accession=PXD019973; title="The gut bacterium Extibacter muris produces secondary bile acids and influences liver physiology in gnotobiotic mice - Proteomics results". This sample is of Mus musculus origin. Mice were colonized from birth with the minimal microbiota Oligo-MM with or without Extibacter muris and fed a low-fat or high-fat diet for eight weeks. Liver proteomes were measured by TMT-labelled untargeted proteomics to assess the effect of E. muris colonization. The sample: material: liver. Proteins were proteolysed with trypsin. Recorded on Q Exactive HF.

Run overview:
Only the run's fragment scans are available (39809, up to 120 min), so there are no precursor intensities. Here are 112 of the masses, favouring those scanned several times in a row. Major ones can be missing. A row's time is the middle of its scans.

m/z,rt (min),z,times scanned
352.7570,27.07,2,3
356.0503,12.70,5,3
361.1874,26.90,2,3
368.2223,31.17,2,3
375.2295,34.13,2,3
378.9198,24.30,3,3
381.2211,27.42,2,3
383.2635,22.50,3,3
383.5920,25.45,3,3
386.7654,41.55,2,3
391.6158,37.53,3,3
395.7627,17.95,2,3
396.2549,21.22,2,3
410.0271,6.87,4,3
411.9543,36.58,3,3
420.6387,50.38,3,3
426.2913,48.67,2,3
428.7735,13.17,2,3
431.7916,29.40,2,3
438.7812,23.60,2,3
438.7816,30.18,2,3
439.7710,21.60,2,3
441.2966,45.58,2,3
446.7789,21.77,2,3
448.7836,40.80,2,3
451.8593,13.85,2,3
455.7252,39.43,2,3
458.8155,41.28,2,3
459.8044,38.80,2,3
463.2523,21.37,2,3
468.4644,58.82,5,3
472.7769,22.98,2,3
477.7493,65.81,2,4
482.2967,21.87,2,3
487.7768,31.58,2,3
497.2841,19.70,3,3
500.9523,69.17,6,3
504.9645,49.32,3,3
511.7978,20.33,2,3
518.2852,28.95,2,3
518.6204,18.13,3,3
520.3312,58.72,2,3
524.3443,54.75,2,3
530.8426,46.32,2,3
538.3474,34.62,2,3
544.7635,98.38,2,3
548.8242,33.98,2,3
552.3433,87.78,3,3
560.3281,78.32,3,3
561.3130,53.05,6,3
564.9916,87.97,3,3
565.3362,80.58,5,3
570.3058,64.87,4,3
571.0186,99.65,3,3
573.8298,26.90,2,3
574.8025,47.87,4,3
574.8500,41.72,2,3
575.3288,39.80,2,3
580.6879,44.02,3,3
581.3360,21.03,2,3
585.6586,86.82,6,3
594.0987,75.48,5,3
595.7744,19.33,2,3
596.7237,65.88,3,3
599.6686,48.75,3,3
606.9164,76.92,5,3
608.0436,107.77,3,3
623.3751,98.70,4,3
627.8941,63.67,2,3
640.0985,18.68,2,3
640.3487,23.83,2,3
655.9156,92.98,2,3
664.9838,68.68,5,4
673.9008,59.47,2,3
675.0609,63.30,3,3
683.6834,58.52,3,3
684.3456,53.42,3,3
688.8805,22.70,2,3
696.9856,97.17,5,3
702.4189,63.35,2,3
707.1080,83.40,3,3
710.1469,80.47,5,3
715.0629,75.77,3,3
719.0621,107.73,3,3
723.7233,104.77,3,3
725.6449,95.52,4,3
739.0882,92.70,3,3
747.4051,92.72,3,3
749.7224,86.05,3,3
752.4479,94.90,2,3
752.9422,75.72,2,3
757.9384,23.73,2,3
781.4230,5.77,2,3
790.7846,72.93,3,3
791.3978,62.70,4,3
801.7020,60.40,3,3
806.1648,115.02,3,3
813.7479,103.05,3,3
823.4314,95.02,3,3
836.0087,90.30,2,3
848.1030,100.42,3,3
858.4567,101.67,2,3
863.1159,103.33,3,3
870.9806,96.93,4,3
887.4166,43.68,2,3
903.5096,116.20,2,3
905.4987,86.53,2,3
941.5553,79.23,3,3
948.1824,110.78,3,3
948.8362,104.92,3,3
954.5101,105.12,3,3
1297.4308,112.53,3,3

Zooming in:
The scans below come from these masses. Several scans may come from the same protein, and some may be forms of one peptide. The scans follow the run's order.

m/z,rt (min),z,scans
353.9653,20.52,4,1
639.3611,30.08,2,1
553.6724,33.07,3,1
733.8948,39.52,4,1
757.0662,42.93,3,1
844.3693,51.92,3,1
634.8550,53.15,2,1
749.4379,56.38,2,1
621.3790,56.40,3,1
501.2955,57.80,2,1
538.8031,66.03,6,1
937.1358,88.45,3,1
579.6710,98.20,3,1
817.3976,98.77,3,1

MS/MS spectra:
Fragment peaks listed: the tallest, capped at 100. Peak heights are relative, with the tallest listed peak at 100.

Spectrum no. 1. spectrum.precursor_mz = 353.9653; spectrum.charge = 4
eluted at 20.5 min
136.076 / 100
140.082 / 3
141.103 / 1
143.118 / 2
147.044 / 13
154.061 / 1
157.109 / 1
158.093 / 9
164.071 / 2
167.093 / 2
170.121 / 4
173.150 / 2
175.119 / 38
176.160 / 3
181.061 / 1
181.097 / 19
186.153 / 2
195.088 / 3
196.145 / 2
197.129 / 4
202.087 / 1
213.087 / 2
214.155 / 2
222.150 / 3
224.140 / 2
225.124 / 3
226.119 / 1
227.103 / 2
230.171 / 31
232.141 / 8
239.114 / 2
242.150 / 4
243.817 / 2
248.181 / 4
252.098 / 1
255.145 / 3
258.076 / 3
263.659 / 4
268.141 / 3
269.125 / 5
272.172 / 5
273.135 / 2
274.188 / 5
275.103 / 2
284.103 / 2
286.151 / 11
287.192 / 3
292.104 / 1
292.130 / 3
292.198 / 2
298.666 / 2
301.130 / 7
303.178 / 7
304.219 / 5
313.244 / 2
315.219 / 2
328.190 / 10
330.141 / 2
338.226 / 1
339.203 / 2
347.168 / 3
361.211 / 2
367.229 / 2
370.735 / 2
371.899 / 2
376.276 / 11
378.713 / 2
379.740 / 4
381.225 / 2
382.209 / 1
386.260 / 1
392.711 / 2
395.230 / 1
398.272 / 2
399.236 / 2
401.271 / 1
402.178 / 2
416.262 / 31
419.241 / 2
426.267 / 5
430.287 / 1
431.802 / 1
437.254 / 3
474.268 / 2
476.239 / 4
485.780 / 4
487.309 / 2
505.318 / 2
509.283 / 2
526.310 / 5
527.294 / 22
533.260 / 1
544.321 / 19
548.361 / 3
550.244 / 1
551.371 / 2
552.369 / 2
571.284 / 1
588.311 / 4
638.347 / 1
Fragment annotation: 175.119 [y1+], 272.172 [y2+], 315.219 [y3++], 379.740 [y4++], 437.254 [y5++], 485.780 [y6++], 287.192 [b1+], 222.150 [b2++], 328.190 [b4++], 392.711 [b5++], 381.225 [b6+++], 157.109 [y1-H2O+], 158.093 [y1-NH3+], 255.145 [y2-NH3+], 370.735 [y4-H2O++], 426.267 [b2-NH3+], 638.347 [b4-NH3+], 230.171 [intact tag]
Top candidate: (+229.16)-GRPDEK(+229.16)PR [0.99]
Protein: Hepatoma-derived growth factor-related protein 2 (Hdgfl2, Q3UMU9)

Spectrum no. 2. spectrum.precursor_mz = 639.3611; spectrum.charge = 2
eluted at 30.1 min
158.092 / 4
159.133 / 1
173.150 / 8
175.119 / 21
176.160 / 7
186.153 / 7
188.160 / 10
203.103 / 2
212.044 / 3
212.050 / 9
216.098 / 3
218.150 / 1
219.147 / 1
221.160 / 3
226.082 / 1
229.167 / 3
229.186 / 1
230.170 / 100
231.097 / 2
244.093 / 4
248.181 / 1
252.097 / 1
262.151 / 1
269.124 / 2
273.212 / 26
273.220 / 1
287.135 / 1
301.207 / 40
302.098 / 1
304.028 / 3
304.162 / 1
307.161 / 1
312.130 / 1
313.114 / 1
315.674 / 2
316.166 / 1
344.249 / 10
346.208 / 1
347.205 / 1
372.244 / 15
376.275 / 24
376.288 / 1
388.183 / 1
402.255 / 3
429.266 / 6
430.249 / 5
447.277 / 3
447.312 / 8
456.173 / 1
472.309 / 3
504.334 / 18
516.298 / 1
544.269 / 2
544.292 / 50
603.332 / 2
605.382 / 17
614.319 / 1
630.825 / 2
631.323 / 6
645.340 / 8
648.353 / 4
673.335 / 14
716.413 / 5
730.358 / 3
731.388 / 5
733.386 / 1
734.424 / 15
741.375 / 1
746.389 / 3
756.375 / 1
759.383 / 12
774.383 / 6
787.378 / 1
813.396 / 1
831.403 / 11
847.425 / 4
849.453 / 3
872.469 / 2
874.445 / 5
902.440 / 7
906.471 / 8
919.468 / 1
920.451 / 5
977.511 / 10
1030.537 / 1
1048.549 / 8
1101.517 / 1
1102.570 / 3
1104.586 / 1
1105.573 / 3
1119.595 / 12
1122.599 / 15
Fragment annotation: 376.275 [y1+], 447.312 [y2+], 504.334 [y3+], 605.382 [y4+], 734.424 [y5+], 849.453 [y6+], 906.471 [y7+], 977.511 [y8+], 301.207 [b1+], 372.244 [b2+], 429.266 [b3+], 544.292 [b4+], 673.335 [b5+], 774.383 [b6+], 831.403 [b7+], 902.440 [b8+], 716.413 [y5-H2O+], 756.375 [b6-H2O+], 813.396 [b7-H2O+], 273.212 [a1+], 344.249 [a2+], 516.298 [a4+], 645.340 [a5+], 746.389 [a6+], 874.445 [a8+], 203.103 [internal-ET-CO], 231.097 [internal-ET], 244.093 [internal-AGD], 302.098 [internal-GDE], 230.170 [intact tag]
Top candidate: (+229.16)-AAGDETGAK(+229.16) [0.99]
Protein: Small ribosomal subunit protein eS1 (Rps3a, P97351)
Likely interfering peptide: (+229.16)-AENSQLTER (2+, m/z 638.84): 175.119 [y1+], 304.162 [y2+], 430.249 [b2+], 631.323 [b4+], 733.386 [y6+], 759.383 [b5+], 847.425 [y7+], 872.469 [b6+]

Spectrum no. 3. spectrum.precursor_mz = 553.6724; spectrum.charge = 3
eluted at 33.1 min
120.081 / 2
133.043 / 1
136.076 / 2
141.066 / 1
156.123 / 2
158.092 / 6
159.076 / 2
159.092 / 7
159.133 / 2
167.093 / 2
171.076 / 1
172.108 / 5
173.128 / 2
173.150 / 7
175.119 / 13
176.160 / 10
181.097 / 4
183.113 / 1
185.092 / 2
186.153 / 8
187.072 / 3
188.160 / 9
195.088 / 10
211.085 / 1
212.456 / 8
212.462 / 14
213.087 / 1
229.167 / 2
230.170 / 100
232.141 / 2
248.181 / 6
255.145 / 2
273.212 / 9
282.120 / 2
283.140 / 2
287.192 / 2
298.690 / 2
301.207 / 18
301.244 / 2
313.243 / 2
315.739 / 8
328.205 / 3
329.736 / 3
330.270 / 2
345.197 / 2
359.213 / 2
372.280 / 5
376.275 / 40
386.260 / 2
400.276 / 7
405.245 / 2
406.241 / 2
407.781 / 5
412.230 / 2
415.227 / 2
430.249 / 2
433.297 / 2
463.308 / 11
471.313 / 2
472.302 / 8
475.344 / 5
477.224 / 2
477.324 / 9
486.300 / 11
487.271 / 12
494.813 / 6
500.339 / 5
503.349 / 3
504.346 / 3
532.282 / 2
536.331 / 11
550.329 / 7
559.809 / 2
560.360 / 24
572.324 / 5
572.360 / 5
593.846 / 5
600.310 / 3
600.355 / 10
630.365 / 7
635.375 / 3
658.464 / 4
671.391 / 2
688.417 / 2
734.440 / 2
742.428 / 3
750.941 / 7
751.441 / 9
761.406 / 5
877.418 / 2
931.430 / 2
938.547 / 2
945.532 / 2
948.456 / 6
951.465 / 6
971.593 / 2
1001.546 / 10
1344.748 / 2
Fragment annotation: 376.275 [y1+], 463.308 [y2+], 560.360 [y3+], 688.417 [y4+], 1001.546 [y7+], 301.207 [b1+], 658.464 [b2+], 329.736 [b2++], 971.593 [b5+], 486.300 [b5++], 550.329 [b6++], 671.391 [y4-NH3+], 273.212 [a1+], 230.170 [intact tag]
Top candidate: (+229.16)-AK(+229.16)PSEQPSK(+229.16) [0.99]
Protein: WASH complex subunit 2 (Washc2, Q6PGL7)

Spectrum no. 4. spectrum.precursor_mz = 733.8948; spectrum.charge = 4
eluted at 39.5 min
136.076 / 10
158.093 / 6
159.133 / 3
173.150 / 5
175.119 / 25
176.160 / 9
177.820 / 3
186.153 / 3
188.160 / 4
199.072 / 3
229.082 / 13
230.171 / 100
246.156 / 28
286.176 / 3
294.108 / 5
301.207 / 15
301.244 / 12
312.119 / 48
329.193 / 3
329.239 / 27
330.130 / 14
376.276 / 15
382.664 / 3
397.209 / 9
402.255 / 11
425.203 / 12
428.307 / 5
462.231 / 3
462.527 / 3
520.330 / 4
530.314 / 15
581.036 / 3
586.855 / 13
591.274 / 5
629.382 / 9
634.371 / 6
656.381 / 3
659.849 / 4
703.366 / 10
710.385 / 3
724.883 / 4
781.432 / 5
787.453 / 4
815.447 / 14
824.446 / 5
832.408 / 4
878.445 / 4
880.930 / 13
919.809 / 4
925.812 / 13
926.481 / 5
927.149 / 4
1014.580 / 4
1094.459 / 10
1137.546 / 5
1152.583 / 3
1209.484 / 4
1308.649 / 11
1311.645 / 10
Fragment annotation: 175.119 [y1+], 246.156 [y2+], 462.231 [y4+], 591.274 [y5+], 1094.459 [y10+], 1209.484 [y11+], 832.408 [y13++], 880.930 [y14++], 1152.583 [y17++], 301.207 [b1+], 402.255 [b2+], 530.314 [b3+], 629.382 [b4+], 815.447 [b6+], 586.855 [b7++], 781.432 [b16+++], 824.446 [b17+++], 158.093 [y1-NH3+], 787.453 [a6+], 230.171 [intact tag]
Top candidate: (+229.16)-ATQVGEK(+229.16)PPK(+229.16)DESASEESEAR [0.99]
Protein: Vasodilator-stimulated phosphoprotein (Vasp, P70460)
Likely interfering peptide: (+229.16)-VVC(+57.02)DENGSK(+229.16) (2+, m/z 733.39): 376.276 [y1+], 428.307 [b2+], 520.330 [y3+], 634.371 [y4+], 703.366 [b4+], 878.445 [y6+], 1137.546 [y8+]

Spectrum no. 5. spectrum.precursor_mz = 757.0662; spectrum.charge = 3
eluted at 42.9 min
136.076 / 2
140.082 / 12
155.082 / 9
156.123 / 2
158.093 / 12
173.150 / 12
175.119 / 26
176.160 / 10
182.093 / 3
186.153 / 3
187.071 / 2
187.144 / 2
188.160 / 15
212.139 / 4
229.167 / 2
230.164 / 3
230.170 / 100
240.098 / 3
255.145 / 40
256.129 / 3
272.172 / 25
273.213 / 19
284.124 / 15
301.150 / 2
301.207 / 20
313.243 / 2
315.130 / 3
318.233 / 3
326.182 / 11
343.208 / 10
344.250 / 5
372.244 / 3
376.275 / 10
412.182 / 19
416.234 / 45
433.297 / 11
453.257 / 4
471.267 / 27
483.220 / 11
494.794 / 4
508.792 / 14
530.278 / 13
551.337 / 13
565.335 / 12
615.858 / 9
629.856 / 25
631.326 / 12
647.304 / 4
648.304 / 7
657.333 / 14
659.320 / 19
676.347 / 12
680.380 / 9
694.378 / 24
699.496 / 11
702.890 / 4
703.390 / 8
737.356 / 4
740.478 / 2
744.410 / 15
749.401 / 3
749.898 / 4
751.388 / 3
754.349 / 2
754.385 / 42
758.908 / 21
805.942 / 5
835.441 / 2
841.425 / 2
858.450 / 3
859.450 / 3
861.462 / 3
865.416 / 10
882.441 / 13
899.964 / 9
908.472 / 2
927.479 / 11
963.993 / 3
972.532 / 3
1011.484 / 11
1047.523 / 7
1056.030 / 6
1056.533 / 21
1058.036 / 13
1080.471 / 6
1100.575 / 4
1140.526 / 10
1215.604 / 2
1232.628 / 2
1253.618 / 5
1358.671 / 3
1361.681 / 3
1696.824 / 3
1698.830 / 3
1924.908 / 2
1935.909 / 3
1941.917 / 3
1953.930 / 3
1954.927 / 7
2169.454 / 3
Fragment annotation: 175.119 [y1+], 272.172 [y2+], 343.208 [y3+], 471.267 [y4+], 657.333 [y6+], 754.385 [y7+], 882.441 [y8+], 1011.484 [y9+], 1140.526 [y10+], 1253.618 [y11+], 805.942 [y12++], 927.479 [y14++], 301.207 [b1+], 416.234 [b2+], 530.278 [b3+], 659.320 [b4+], 508.792 [b5++], 565.335 [b6++], 629.856 [b7++], 694.378 [b8++], 835.441 [b11++], 899.964 [b12++], 963.993 [b13++], 158.093 [y1-NH3+], 255.145 [y2-NH3+], 326.182 [y3-NH3+], 453.257 [y4-H2O+], 737.356 [y7-NH3+], 865.416 [y8-NH3+], 861.462 [y13-H2O++], 749.401 [b9-H2O++], 749.898 [b9-NH3++], 273.213 [a1+], 631.326 [a4+], 751.388 [precursor-NH3+++], 155.082 [internal-PG], 187.071 [internal-GE], 284.124 [internal-PGE], 315.130 [internal-GEQ], 412.182 [internal-EQPG], 483.220 [internal-PGEQA], 230.170 [intact tag]
Top candidate: (+229.16)-ADNEK(+229.16)LEEQPGEQAPR [0.99]
Protein: Hepatoma-derived growth factor-related protein 2 (Hdgfl2, Q3UMU9)

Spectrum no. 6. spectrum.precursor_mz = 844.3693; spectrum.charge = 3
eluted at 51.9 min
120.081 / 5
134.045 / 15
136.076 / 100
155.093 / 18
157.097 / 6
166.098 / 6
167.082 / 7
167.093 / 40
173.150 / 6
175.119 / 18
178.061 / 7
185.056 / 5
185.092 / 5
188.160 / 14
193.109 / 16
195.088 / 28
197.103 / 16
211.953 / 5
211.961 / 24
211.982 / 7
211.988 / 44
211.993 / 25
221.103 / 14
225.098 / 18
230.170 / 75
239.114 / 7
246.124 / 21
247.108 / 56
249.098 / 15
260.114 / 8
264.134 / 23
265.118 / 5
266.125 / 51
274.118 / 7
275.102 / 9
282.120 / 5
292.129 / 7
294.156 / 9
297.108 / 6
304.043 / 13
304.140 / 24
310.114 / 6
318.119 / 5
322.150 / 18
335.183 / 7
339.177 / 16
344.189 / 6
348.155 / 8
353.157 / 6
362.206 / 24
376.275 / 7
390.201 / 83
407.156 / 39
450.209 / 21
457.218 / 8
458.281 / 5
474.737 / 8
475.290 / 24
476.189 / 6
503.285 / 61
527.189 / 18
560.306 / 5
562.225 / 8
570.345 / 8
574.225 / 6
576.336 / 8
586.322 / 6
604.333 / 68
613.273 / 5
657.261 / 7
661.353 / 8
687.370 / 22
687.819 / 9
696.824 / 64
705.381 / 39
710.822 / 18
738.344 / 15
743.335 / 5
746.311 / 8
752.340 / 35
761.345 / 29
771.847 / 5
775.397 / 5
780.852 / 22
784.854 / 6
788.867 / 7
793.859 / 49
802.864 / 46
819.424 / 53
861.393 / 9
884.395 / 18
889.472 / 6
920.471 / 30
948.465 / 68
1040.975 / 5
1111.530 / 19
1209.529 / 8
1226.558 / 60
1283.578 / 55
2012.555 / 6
Fragment annotation: 134.045 [y1+], 297.108 [y2+], 562.225 [y4+], 746.311 [y6+], 390.201 [b1+], 503.285 [b2+], 604.333 [b3+], 705.381 [b4+], 819.424 [b5+], 948.465 [b6+], 1111.530 [b7+], 1226.558 [b8+], 1283.578 [b9+], 710.822 [b10++], 761.345 [b11++], 407.156 [y3-H2O+], 586.322 [b3-H2O+], 687.370 [b4-H2O+], 1209.529 [b8-NH3+], 752.340 [b11-H2O++], 802.864 [b12-H2O++], 884.395 [b13-H2O++], 362.206 [a1+], 475.290 [a2+], 576.336 [a3+], 920.471 [a6+], 157.097 [internal-PS-CO], 167.082 [internal-PS-H2O], 167.093 [internal-GH-CO], 185.092 [internal-PS], 195.088 [internal-GH], 197.103 [internal-SH-CO], 221.103 [internal-HT-H2O], 225.098 [internal-SH], 239.114 [internal-HT], 247.108 [internal-TY-H2O], 264.134 [internal-QY-CO], 265.118 [internal-TY], 266.125 [internal-HQ], 292.129 [internal-QY], 304.140 [internal-PSH-H2O], 310.114 [internal-DGH], 322.150 [internal-PSH], 348.155 [internal-YPS], 353.157 [internal-SHQ], 450.209 [internal-PSHQ], 613.273 [internal-PSHQY], 136.076 [imm(Y)], 230.170 [intact tag]
Top candidate: (+229.16)-C(+57.02)LTTNEYDGHTTYPSHQYD [0.99]
Protein: Flavin reductase (NADPH) (Blvrb, Q923D2)

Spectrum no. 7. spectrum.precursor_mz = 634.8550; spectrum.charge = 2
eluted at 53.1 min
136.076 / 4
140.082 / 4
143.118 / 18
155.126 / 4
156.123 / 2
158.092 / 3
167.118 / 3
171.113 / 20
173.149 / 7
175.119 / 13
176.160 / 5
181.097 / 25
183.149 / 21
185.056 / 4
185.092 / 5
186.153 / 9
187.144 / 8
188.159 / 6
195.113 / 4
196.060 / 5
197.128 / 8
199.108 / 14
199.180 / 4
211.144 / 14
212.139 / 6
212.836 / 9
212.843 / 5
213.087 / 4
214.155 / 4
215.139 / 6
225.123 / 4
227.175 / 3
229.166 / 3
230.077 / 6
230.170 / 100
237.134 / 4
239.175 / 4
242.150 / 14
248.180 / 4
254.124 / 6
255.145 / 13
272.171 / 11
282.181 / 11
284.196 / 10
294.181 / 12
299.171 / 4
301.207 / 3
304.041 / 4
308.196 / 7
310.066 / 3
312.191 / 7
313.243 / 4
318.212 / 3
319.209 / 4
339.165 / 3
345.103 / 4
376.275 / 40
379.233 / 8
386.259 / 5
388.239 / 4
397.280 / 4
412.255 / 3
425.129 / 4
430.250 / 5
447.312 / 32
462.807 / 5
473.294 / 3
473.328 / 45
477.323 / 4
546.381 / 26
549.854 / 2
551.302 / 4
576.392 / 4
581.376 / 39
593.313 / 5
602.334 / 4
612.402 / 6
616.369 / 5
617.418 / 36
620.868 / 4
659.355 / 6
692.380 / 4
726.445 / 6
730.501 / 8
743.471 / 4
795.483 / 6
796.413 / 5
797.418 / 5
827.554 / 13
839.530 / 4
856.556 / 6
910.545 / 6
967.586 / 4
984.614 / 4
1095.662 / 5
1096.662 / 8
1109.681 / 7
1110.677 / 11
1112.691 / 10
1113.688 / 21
Fragment annotation: 376.275 [y1+], 447.312 [y2+], 546.381 [y3+], 617.418 [y4+], 730.501 [y5+], 827.554 [y6+], 462.807 [y7++], 230.077 [b2+], 345.103 [b3+], 425.129 [b4-NH3+], 230.170 [intact tag]
Top candidate: DNDPPIAVAK(+229.16) [0.99]
Protein: Protein disulfide-isomerase A4 (Pdia4, P08003)

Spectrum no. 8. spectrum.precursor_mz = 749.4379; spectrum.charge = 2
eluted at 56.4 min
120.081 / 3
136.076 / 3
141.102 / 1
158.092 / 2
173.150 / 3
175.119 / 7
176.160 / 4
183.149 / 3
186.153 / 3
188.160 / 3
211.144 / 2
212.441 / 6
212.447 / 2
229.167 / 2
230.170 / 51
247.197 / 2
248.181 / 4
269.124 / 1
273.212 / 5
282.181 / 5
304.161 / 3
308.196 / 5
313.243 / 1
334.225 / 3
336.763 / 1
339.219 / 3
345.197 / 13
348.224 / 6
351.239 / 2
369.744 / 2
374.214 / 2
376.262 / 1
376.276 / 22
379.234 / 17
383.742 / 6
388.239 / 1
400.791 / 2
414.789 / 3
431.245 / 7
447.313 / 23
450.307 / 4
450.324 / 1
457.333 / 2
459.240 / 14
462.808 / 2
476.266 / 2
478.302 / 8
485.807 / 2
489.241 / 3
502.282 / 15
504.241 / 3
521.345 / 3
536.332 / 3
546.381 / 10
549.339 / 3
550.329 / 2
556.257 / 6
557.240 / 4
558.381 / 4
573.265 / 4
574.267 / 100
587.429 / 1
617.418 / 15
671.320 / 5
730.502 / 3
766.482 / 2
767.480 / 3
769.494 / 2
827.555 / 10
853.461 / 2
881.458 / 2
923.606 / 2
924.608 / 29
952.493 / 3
Against scan 7, the neutral mass is about 229.17 Da heavier. The peaks in common include scan 7's y1+, y2+, y3+, y4+, y5+, y6+ and y7++. Shifted by that mass: scan 7's b2+ to 459.240, b3+ to 574.267.
Fragment annotation: 376.276 [y1+], 447.313 [y2+], 546.381 [y3+], 617.418 [y4+], 730.502 [y5+], 827.555 [y6+], 924.608 [y7+], 462.808 [y7++], 345.197 [b1+], 459.240 [b2+], 574.267 [b3+], 671.320 [b4+], 881.458 [b6+], 952.493 [b7+], 556.257 [b3-H2O+], 557.240 [b3-NH3+], 431.245 [a2+], 853.461 [a6+], 183.149 [internal-PI-CO], 211.144 [internal-PI], 282.181 [internal-PIA], 308.196 [internal-PPI], 379.234 [internal-PPIA], 478.302 [internal-PPIAV], 549.339 [internal-PPIAVA], 230.170 [intact tag]
Top candidate: (+229.16)-DNDPPIAVAK(+229.16) [0.99]
Protein: Protein disulfide-isomerase A4 (Pdia4, P08003)

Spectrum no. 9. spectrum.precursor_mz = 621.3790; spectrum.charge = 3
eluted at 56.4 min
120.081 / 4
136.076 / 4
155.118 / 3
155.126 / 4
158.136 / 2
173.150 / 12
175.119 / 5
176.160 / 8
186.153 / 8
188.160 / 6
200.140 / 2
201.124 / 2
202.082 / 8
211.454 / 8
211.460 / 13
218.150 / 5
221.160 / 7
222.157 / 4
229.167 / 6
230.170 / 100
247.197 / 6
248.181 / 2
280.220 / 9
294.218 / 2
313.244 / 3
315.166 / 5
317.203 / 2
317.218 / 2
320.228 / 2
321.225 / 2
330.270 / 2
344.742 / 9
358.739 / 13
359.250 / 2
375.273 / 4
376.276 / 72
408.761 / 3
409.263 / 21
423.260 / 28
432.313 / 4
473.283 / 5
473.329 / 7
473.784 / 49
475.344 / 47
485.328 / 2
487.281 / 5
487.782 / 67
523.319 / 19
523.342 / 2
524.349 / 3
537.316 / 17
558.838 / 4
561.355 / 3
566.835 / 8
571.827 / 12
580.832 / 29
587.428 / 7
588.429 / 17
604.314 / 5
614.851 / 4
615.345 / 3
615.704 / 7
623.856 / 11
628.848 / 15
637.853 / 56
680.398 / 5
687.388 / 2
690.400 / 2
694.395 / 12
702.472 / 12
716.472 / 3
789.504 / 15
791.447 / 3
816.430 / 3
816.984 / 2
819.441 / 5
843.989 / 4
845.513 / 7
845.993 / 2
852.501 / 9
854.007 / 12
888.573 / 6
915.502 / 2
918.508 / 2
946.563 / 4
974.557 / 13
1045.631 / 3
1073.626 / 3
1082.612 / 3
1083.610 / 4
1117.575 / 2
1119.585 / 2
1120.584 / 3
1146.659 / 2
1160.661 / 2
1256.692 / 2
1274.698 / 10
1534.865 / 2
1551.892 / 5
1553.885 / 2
Fragment annotation: 376.276 [y1+], 475.344 [y2+], 588.429 [y3+], 702.472 [y4+], 789.504 [y5+], 888.573 [y6+], 1146.659 [y8+], 587.428 [b1+], 294.218 [b1++], 716.472 [b2+], 358.739 [b2++], 845.513 [b3+], 423.260 [b3++], 974.557 [b4+], 487.782 [b4++], 1073.626 [b5+], 537.316 [b5++], 1160.661 [b6+], 580.832 [b6++], 1274.698 [b7+], 637.853 [b7++], 694.395 [b8++], 359.250 [y1-NH3+], 571.827 [b6-H2O++], 1256.692 [b7-H2O+], 628.848 [b7-H2O++], 946.563 [a4+], 1045.631 [a5+], 615.704 [precursor-NH3+++], 202.082 [internal-SN], 315.166 [internal-SNL], 230.170 [intact tag]
Top candidate: (+229.16)-K(+229.16)EEEVSNLVK(+229.16) [0.99]
Protein: Peroxisomal trans-2-enoyl-CoA reductase (Pecr, Q99MZ7)

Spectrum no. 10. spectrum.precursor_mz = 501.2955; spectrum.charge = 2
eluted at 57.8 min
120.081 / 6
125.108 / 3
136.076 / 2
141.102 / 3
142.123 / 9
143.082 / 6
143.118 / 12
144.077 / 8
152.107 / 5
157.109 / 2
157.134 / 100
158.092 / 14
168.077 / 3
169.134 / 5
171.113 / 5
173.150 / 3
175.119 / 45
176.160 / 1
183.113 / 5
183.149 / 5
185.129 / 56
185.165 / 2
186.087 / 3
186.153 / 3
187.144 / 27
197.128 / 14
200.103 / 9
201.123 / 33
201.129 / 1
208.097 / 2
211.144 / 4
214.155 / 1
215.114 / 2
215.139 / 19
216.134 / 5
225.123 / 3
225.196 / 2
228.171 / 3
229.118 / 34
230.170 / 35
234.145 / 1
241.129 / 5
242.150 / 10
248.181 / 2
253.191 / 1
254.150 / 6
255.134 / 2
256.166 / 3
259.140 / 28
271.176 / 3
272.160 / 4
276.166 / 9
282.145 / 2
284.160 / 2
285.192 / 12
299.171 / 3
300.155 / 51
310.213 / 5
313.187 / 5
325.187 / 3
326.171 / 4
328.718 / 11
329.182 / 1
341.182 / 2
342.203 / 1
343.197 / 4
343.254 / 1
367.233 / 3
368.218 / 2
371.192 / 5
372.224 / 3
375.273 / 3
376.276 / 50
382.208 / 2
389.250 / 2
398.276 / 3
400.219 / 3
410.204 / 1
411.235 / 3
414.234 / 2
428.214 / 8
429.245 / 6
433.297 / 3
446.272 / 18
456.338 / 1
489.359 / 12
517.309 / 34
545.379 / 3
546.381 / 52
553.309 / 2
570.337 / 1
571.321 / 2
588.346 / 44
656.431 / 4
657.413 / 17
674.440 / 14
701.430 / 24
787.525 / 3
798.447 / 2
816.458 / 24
Fragment annotation: no ion series assigned
Top candidate: unidentified

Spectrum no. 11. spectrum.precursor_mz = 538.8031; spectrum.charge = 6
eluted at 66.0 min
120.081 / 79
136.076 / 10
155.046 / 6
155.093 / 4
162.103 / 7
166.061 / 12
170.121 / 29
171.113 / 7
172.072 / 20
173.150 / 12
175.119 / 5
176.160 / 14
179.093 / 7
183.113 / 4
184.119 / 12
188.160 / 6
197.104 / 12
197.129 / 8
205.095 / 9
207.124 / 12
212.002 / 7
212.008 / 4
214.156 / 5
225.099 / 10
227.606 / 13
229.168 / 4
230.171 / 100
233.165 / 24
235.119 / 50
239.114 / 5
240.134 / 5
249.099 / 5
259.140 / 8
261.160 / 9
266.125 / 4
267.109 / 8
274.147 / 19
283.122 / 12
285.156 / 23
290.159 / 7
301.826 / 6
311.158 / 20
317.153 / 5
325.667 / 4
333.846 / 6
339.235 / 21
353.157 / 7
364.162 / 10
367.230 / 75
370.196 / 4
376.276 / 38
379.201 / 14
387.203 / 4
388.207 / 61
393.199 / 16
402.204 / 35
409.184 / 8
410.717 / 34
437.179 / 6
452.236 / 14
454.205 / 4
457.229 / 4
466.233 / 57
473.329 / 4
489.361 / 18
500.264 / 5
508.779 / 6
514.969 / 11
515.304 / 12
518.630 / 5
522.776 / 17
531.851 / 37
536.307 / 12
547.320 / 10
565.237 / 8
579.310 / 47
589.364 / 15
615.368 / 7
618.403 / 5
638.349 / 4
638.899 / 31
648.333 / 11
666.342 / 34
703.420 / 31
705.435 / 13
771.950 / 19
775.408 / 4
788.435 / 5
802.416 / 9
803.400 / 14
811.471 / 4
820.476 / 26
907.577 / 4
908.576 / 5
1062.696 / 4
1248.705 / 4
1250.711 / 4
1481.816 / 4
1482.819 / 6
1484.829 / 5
Fragment annotation: 376.276 [y1+], 489.361 [y2+], 618.403 [y3+], 705.435 [y4+], 1062.696 [y5+], 531.851 [y5++], 589.364 [y6++], 638.899 [y7++], 703.420 [y8++], 771.950 [y9++], 514.969 [y9+++], 820.476 [y10++], 547.320 [y10+++], 367.230 [b1+], 184.119 [b1++], 579.310 [b3+], 290.159 [b3++], 666.342 [b4+], 803.400 [b5+], 402.204 [b5++], 466.233 [b6++], 311.158 [b6+++], 522.776 [b7++], 811.471 [y10-H2O++], 648.333 [b4-H2O+], 393.199 [b5-H2O++], 457.229 [b6-H2O++], 339.235 [a1+], 638.349 [a4+], 775.408 [a5+], 171.113 [internal-IG], 172.072 [internal-GN], 197.104 [internal-SH-CO], 207.124 [internal-PH-CO], 225.099 [internal-SH], 233.165 [internal-LF-CO], 235.119 [internal-PH], 239.114 [internal-HE-CO], 249.099 [internal-HE-H2O], 261.160 [internal-LF], 266.125 [internal-HQ], 267.109 [internal-HE], 285.156 [internal-IGN], 353.157 [internal-SHQ], 364.162 [internal-PHE], 437.179 [internal-PDSH], 565.237 [internal-PDSHQ], 120.081 [imm(F)], 230.171 [intact tag], 515.304 [y9+++ 13C]
Top candidate: (+229.16)-HPDSHQLFIGNLPHEVDK(+229.16)SELK(+229.16) [0.99]
Protein: Ras GTPase-activating protein-binding protein 1 (G3bp1, P97855)

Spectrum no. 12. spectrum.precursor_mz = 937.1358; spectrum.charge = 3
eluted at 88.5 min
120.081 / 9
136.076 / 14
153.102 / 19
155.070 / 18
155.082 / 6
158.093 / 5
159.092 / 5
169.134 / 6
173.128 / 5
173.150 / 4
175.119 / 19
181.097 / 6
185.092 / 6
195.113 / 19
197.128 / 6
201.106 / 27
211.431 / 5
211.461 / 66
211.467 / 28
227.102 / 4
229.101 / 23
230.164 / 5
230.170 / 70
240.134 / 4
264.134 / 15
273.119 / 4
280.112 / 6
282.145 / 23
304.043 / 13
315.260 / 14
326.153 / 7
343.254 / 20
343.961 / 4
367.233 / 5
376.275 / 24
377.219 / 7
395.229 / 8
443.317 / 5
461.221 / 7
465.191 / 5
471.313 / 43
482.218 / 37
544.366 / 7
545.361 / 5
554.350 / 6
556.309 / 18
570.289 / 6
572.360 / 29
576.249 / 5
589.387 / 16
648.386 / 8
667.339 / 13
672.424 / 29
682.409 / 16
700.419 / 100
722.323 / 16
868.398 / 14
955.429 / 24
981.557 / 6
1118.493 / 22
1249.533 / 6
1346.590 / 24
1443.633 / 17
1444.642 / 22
Fragment annotation: 175.119 [y1+], 482.218 [y3+], 868.398 [y7+], 955.429 [y8+], 1118.493 [y9+], 1249.533 [y10+], 1346.590 [y11+], 1443.633 [y12+], 722.323 [y12++], 343.254 [b1+], 471.313 [b2+], 572.360 [b3+], 700.419 [b4+], 981.557 [b7+], 158.093 [y1-NH3+], 465.191 [y3-NH3+], 554.350 [b3-H2O+], 682.409 [b4-H2O+], 315.260 [a1+], 443.317 [a2+], 544.366 [a3+], 672.424 [a4+], 185.092 [internal-PS], 195.113 [internal-PP], 201.106 [internal-PM-CO], 229.101 [internal-PM], 264.134 [internal-PPS-H2O], 273.119 [internal-SGQ], 282.145 [internal-PPS], 326.153 [internal-PPM], 395.229 [internal-PPSL], 570.289 [internal-PSLSGQ], 576.249 [internal-PPMYS], 120.081 [imm(F)], 136.076 [imm(Y)], 230.170 [intact tag], 1444.642 [y12+ 13C]
Top candidate: (+229.16)-LQTQPPSLSGQPPMYSGTLDC(+57.02)FR [0.99]
Protein: Mitochondrial carnitine/acylcarnitine carrier protein (Slc25a20, Q9Z2Z6)

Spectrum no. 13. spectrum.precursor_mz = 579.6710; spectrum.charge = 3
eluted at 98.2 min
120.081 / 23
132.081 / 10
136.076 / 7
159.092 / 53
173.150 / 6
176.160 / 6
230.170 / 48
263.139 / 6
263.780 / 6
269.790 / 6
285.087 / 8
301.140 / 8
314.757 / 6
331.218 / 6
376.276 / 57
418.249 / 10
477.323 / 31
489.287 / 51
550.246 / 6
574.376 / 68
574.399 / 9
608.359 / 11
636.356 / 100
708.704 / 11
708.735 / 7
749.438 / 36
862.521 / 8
Fragment annotation: 376.276 [y1+], 477.323 [y2+], 574.376 [y3+], 331.218 [b1+], 418.249 [b2+], 489.287 [b3+], 636.356 [b4+], 749.438 [b5+], 862.521 [b6+], 608.359 [a4+], 120.081 [imm(F)], 159.092 [imm(W)], 230.170 [intact tag]
Top candidate: (+229.16)-TSAFLLWDPTK(+229.16) [0.99]
Protein: Flavin reductase (NADPH) (Blvrb, Q923D2)

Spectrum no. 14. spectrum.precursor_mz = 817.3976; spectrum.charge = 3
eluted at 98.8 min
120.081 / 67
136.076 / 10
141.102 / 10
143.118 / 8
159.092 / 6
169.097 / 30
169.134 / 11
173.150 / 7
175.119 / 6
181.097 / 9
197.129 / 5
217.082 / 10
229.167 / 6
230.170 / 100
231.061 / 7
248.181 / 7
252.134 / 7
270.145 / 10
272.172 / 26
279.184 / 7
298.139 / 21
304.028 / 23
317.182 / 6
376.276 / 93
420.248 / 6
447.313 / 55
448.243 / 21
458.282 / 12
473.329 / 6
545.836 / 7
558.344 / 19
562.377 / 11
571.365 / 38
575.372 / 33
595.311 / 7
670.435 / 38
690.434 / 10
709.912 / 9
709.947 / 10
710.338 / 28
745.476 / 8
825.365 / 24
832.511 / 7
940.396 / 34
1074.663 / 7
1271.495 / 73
Fragment annotation: 376.276 [y1+], 447.313 [y2+], 575.372 [y3+], 745.476 [y5+], 832.511 [y6+], 448.243 [b2+], 595.311 [b3+], 710.338 [b4+], 825.365 [b5+], 940.396 [b6+], 1271.495 [b9+], 558.344 [y3-NH3+], 420.248 [a2+], 217.082 [internal-DT], 231.061 [internal-DD], 120.081 [imm(F)], 230.170 [intact tag]
Top candidate: (+229.16)-SMFDDDTDDIFSSGLQAK(+229.16) [0.99]
Protein: WASH complex subunit 2 (Washc2, Q6PGL7)

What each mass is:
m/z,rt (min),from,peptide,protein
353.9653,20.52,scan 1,(+229.16)-GRPDEK(+229.16)PR,Hdgfl2
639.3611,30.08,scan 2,(+229.16)-AAGDETGAK(+229.16),Rps3a
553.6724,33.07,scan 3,(+229.16)-AK(+229.16)PSEQPSK(+229.16),Washc2
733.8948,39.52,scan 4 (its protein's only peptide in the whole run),(+229.16)-ATQVGEK(+229.16)PPK(+229.16)DESASEESEAR,Vasp (rests on one peptide)
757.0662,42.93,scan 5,(+229.16)-ADNEK(+229.16)LEEQPGEQAPR,Hdgfl2
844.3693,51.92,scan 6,(+229.16)-C(+57.02)LTTNEYDGHTTYPSHQYD,Blvrb
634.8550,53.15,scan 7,DNDPPIAVAK(+229.16),Pdia4
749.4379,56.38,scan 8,(+229.16)-DNDPPIAVAK(+229.16),Pdia4
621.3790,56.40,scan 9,(+229.16)-K(+229.16)EEEVSNLVK(+229.16),Pecr
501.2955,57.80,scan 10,unlabelled,-
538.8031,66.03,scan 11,(+229.16)-HPDSHQLFIGNLPHEVDK(+229.16)SELK(+229.16),G3bp1
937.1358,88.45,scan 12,(+229.16)-LQTQPPSLSGQPPMYSGTLDC(+57.02)FR,Slc25a20
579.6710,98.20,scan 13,(+229.16)-TSAFLLWDPTK(+229.16),Blvrb
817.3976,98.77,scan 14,(+229.16)-SMFDDDTDDIFSSGLQAK(+229.16),Washc2

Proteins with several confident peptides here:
- Scans 1 and 5: 2 peptides of Hepatoma-derived growth factor-related protein 2 (Hdgfl2, Q3UMU9). These scans cover residues 430-437 and 567-582 of its 669 residues.
- Scans 3 and 14: 2 peptides of WASH complex subunit 2 (Washc2, Q6PGL7). These scans cover residues 597-605 and 1282-1299 of its 1334 residues.
- Scans 6 and 13: 2 peptides of Flavin reductase (NADPH) (Blvrb, Q923D2). These scans cover residues 110-120 and 188-206 of its 206 residues.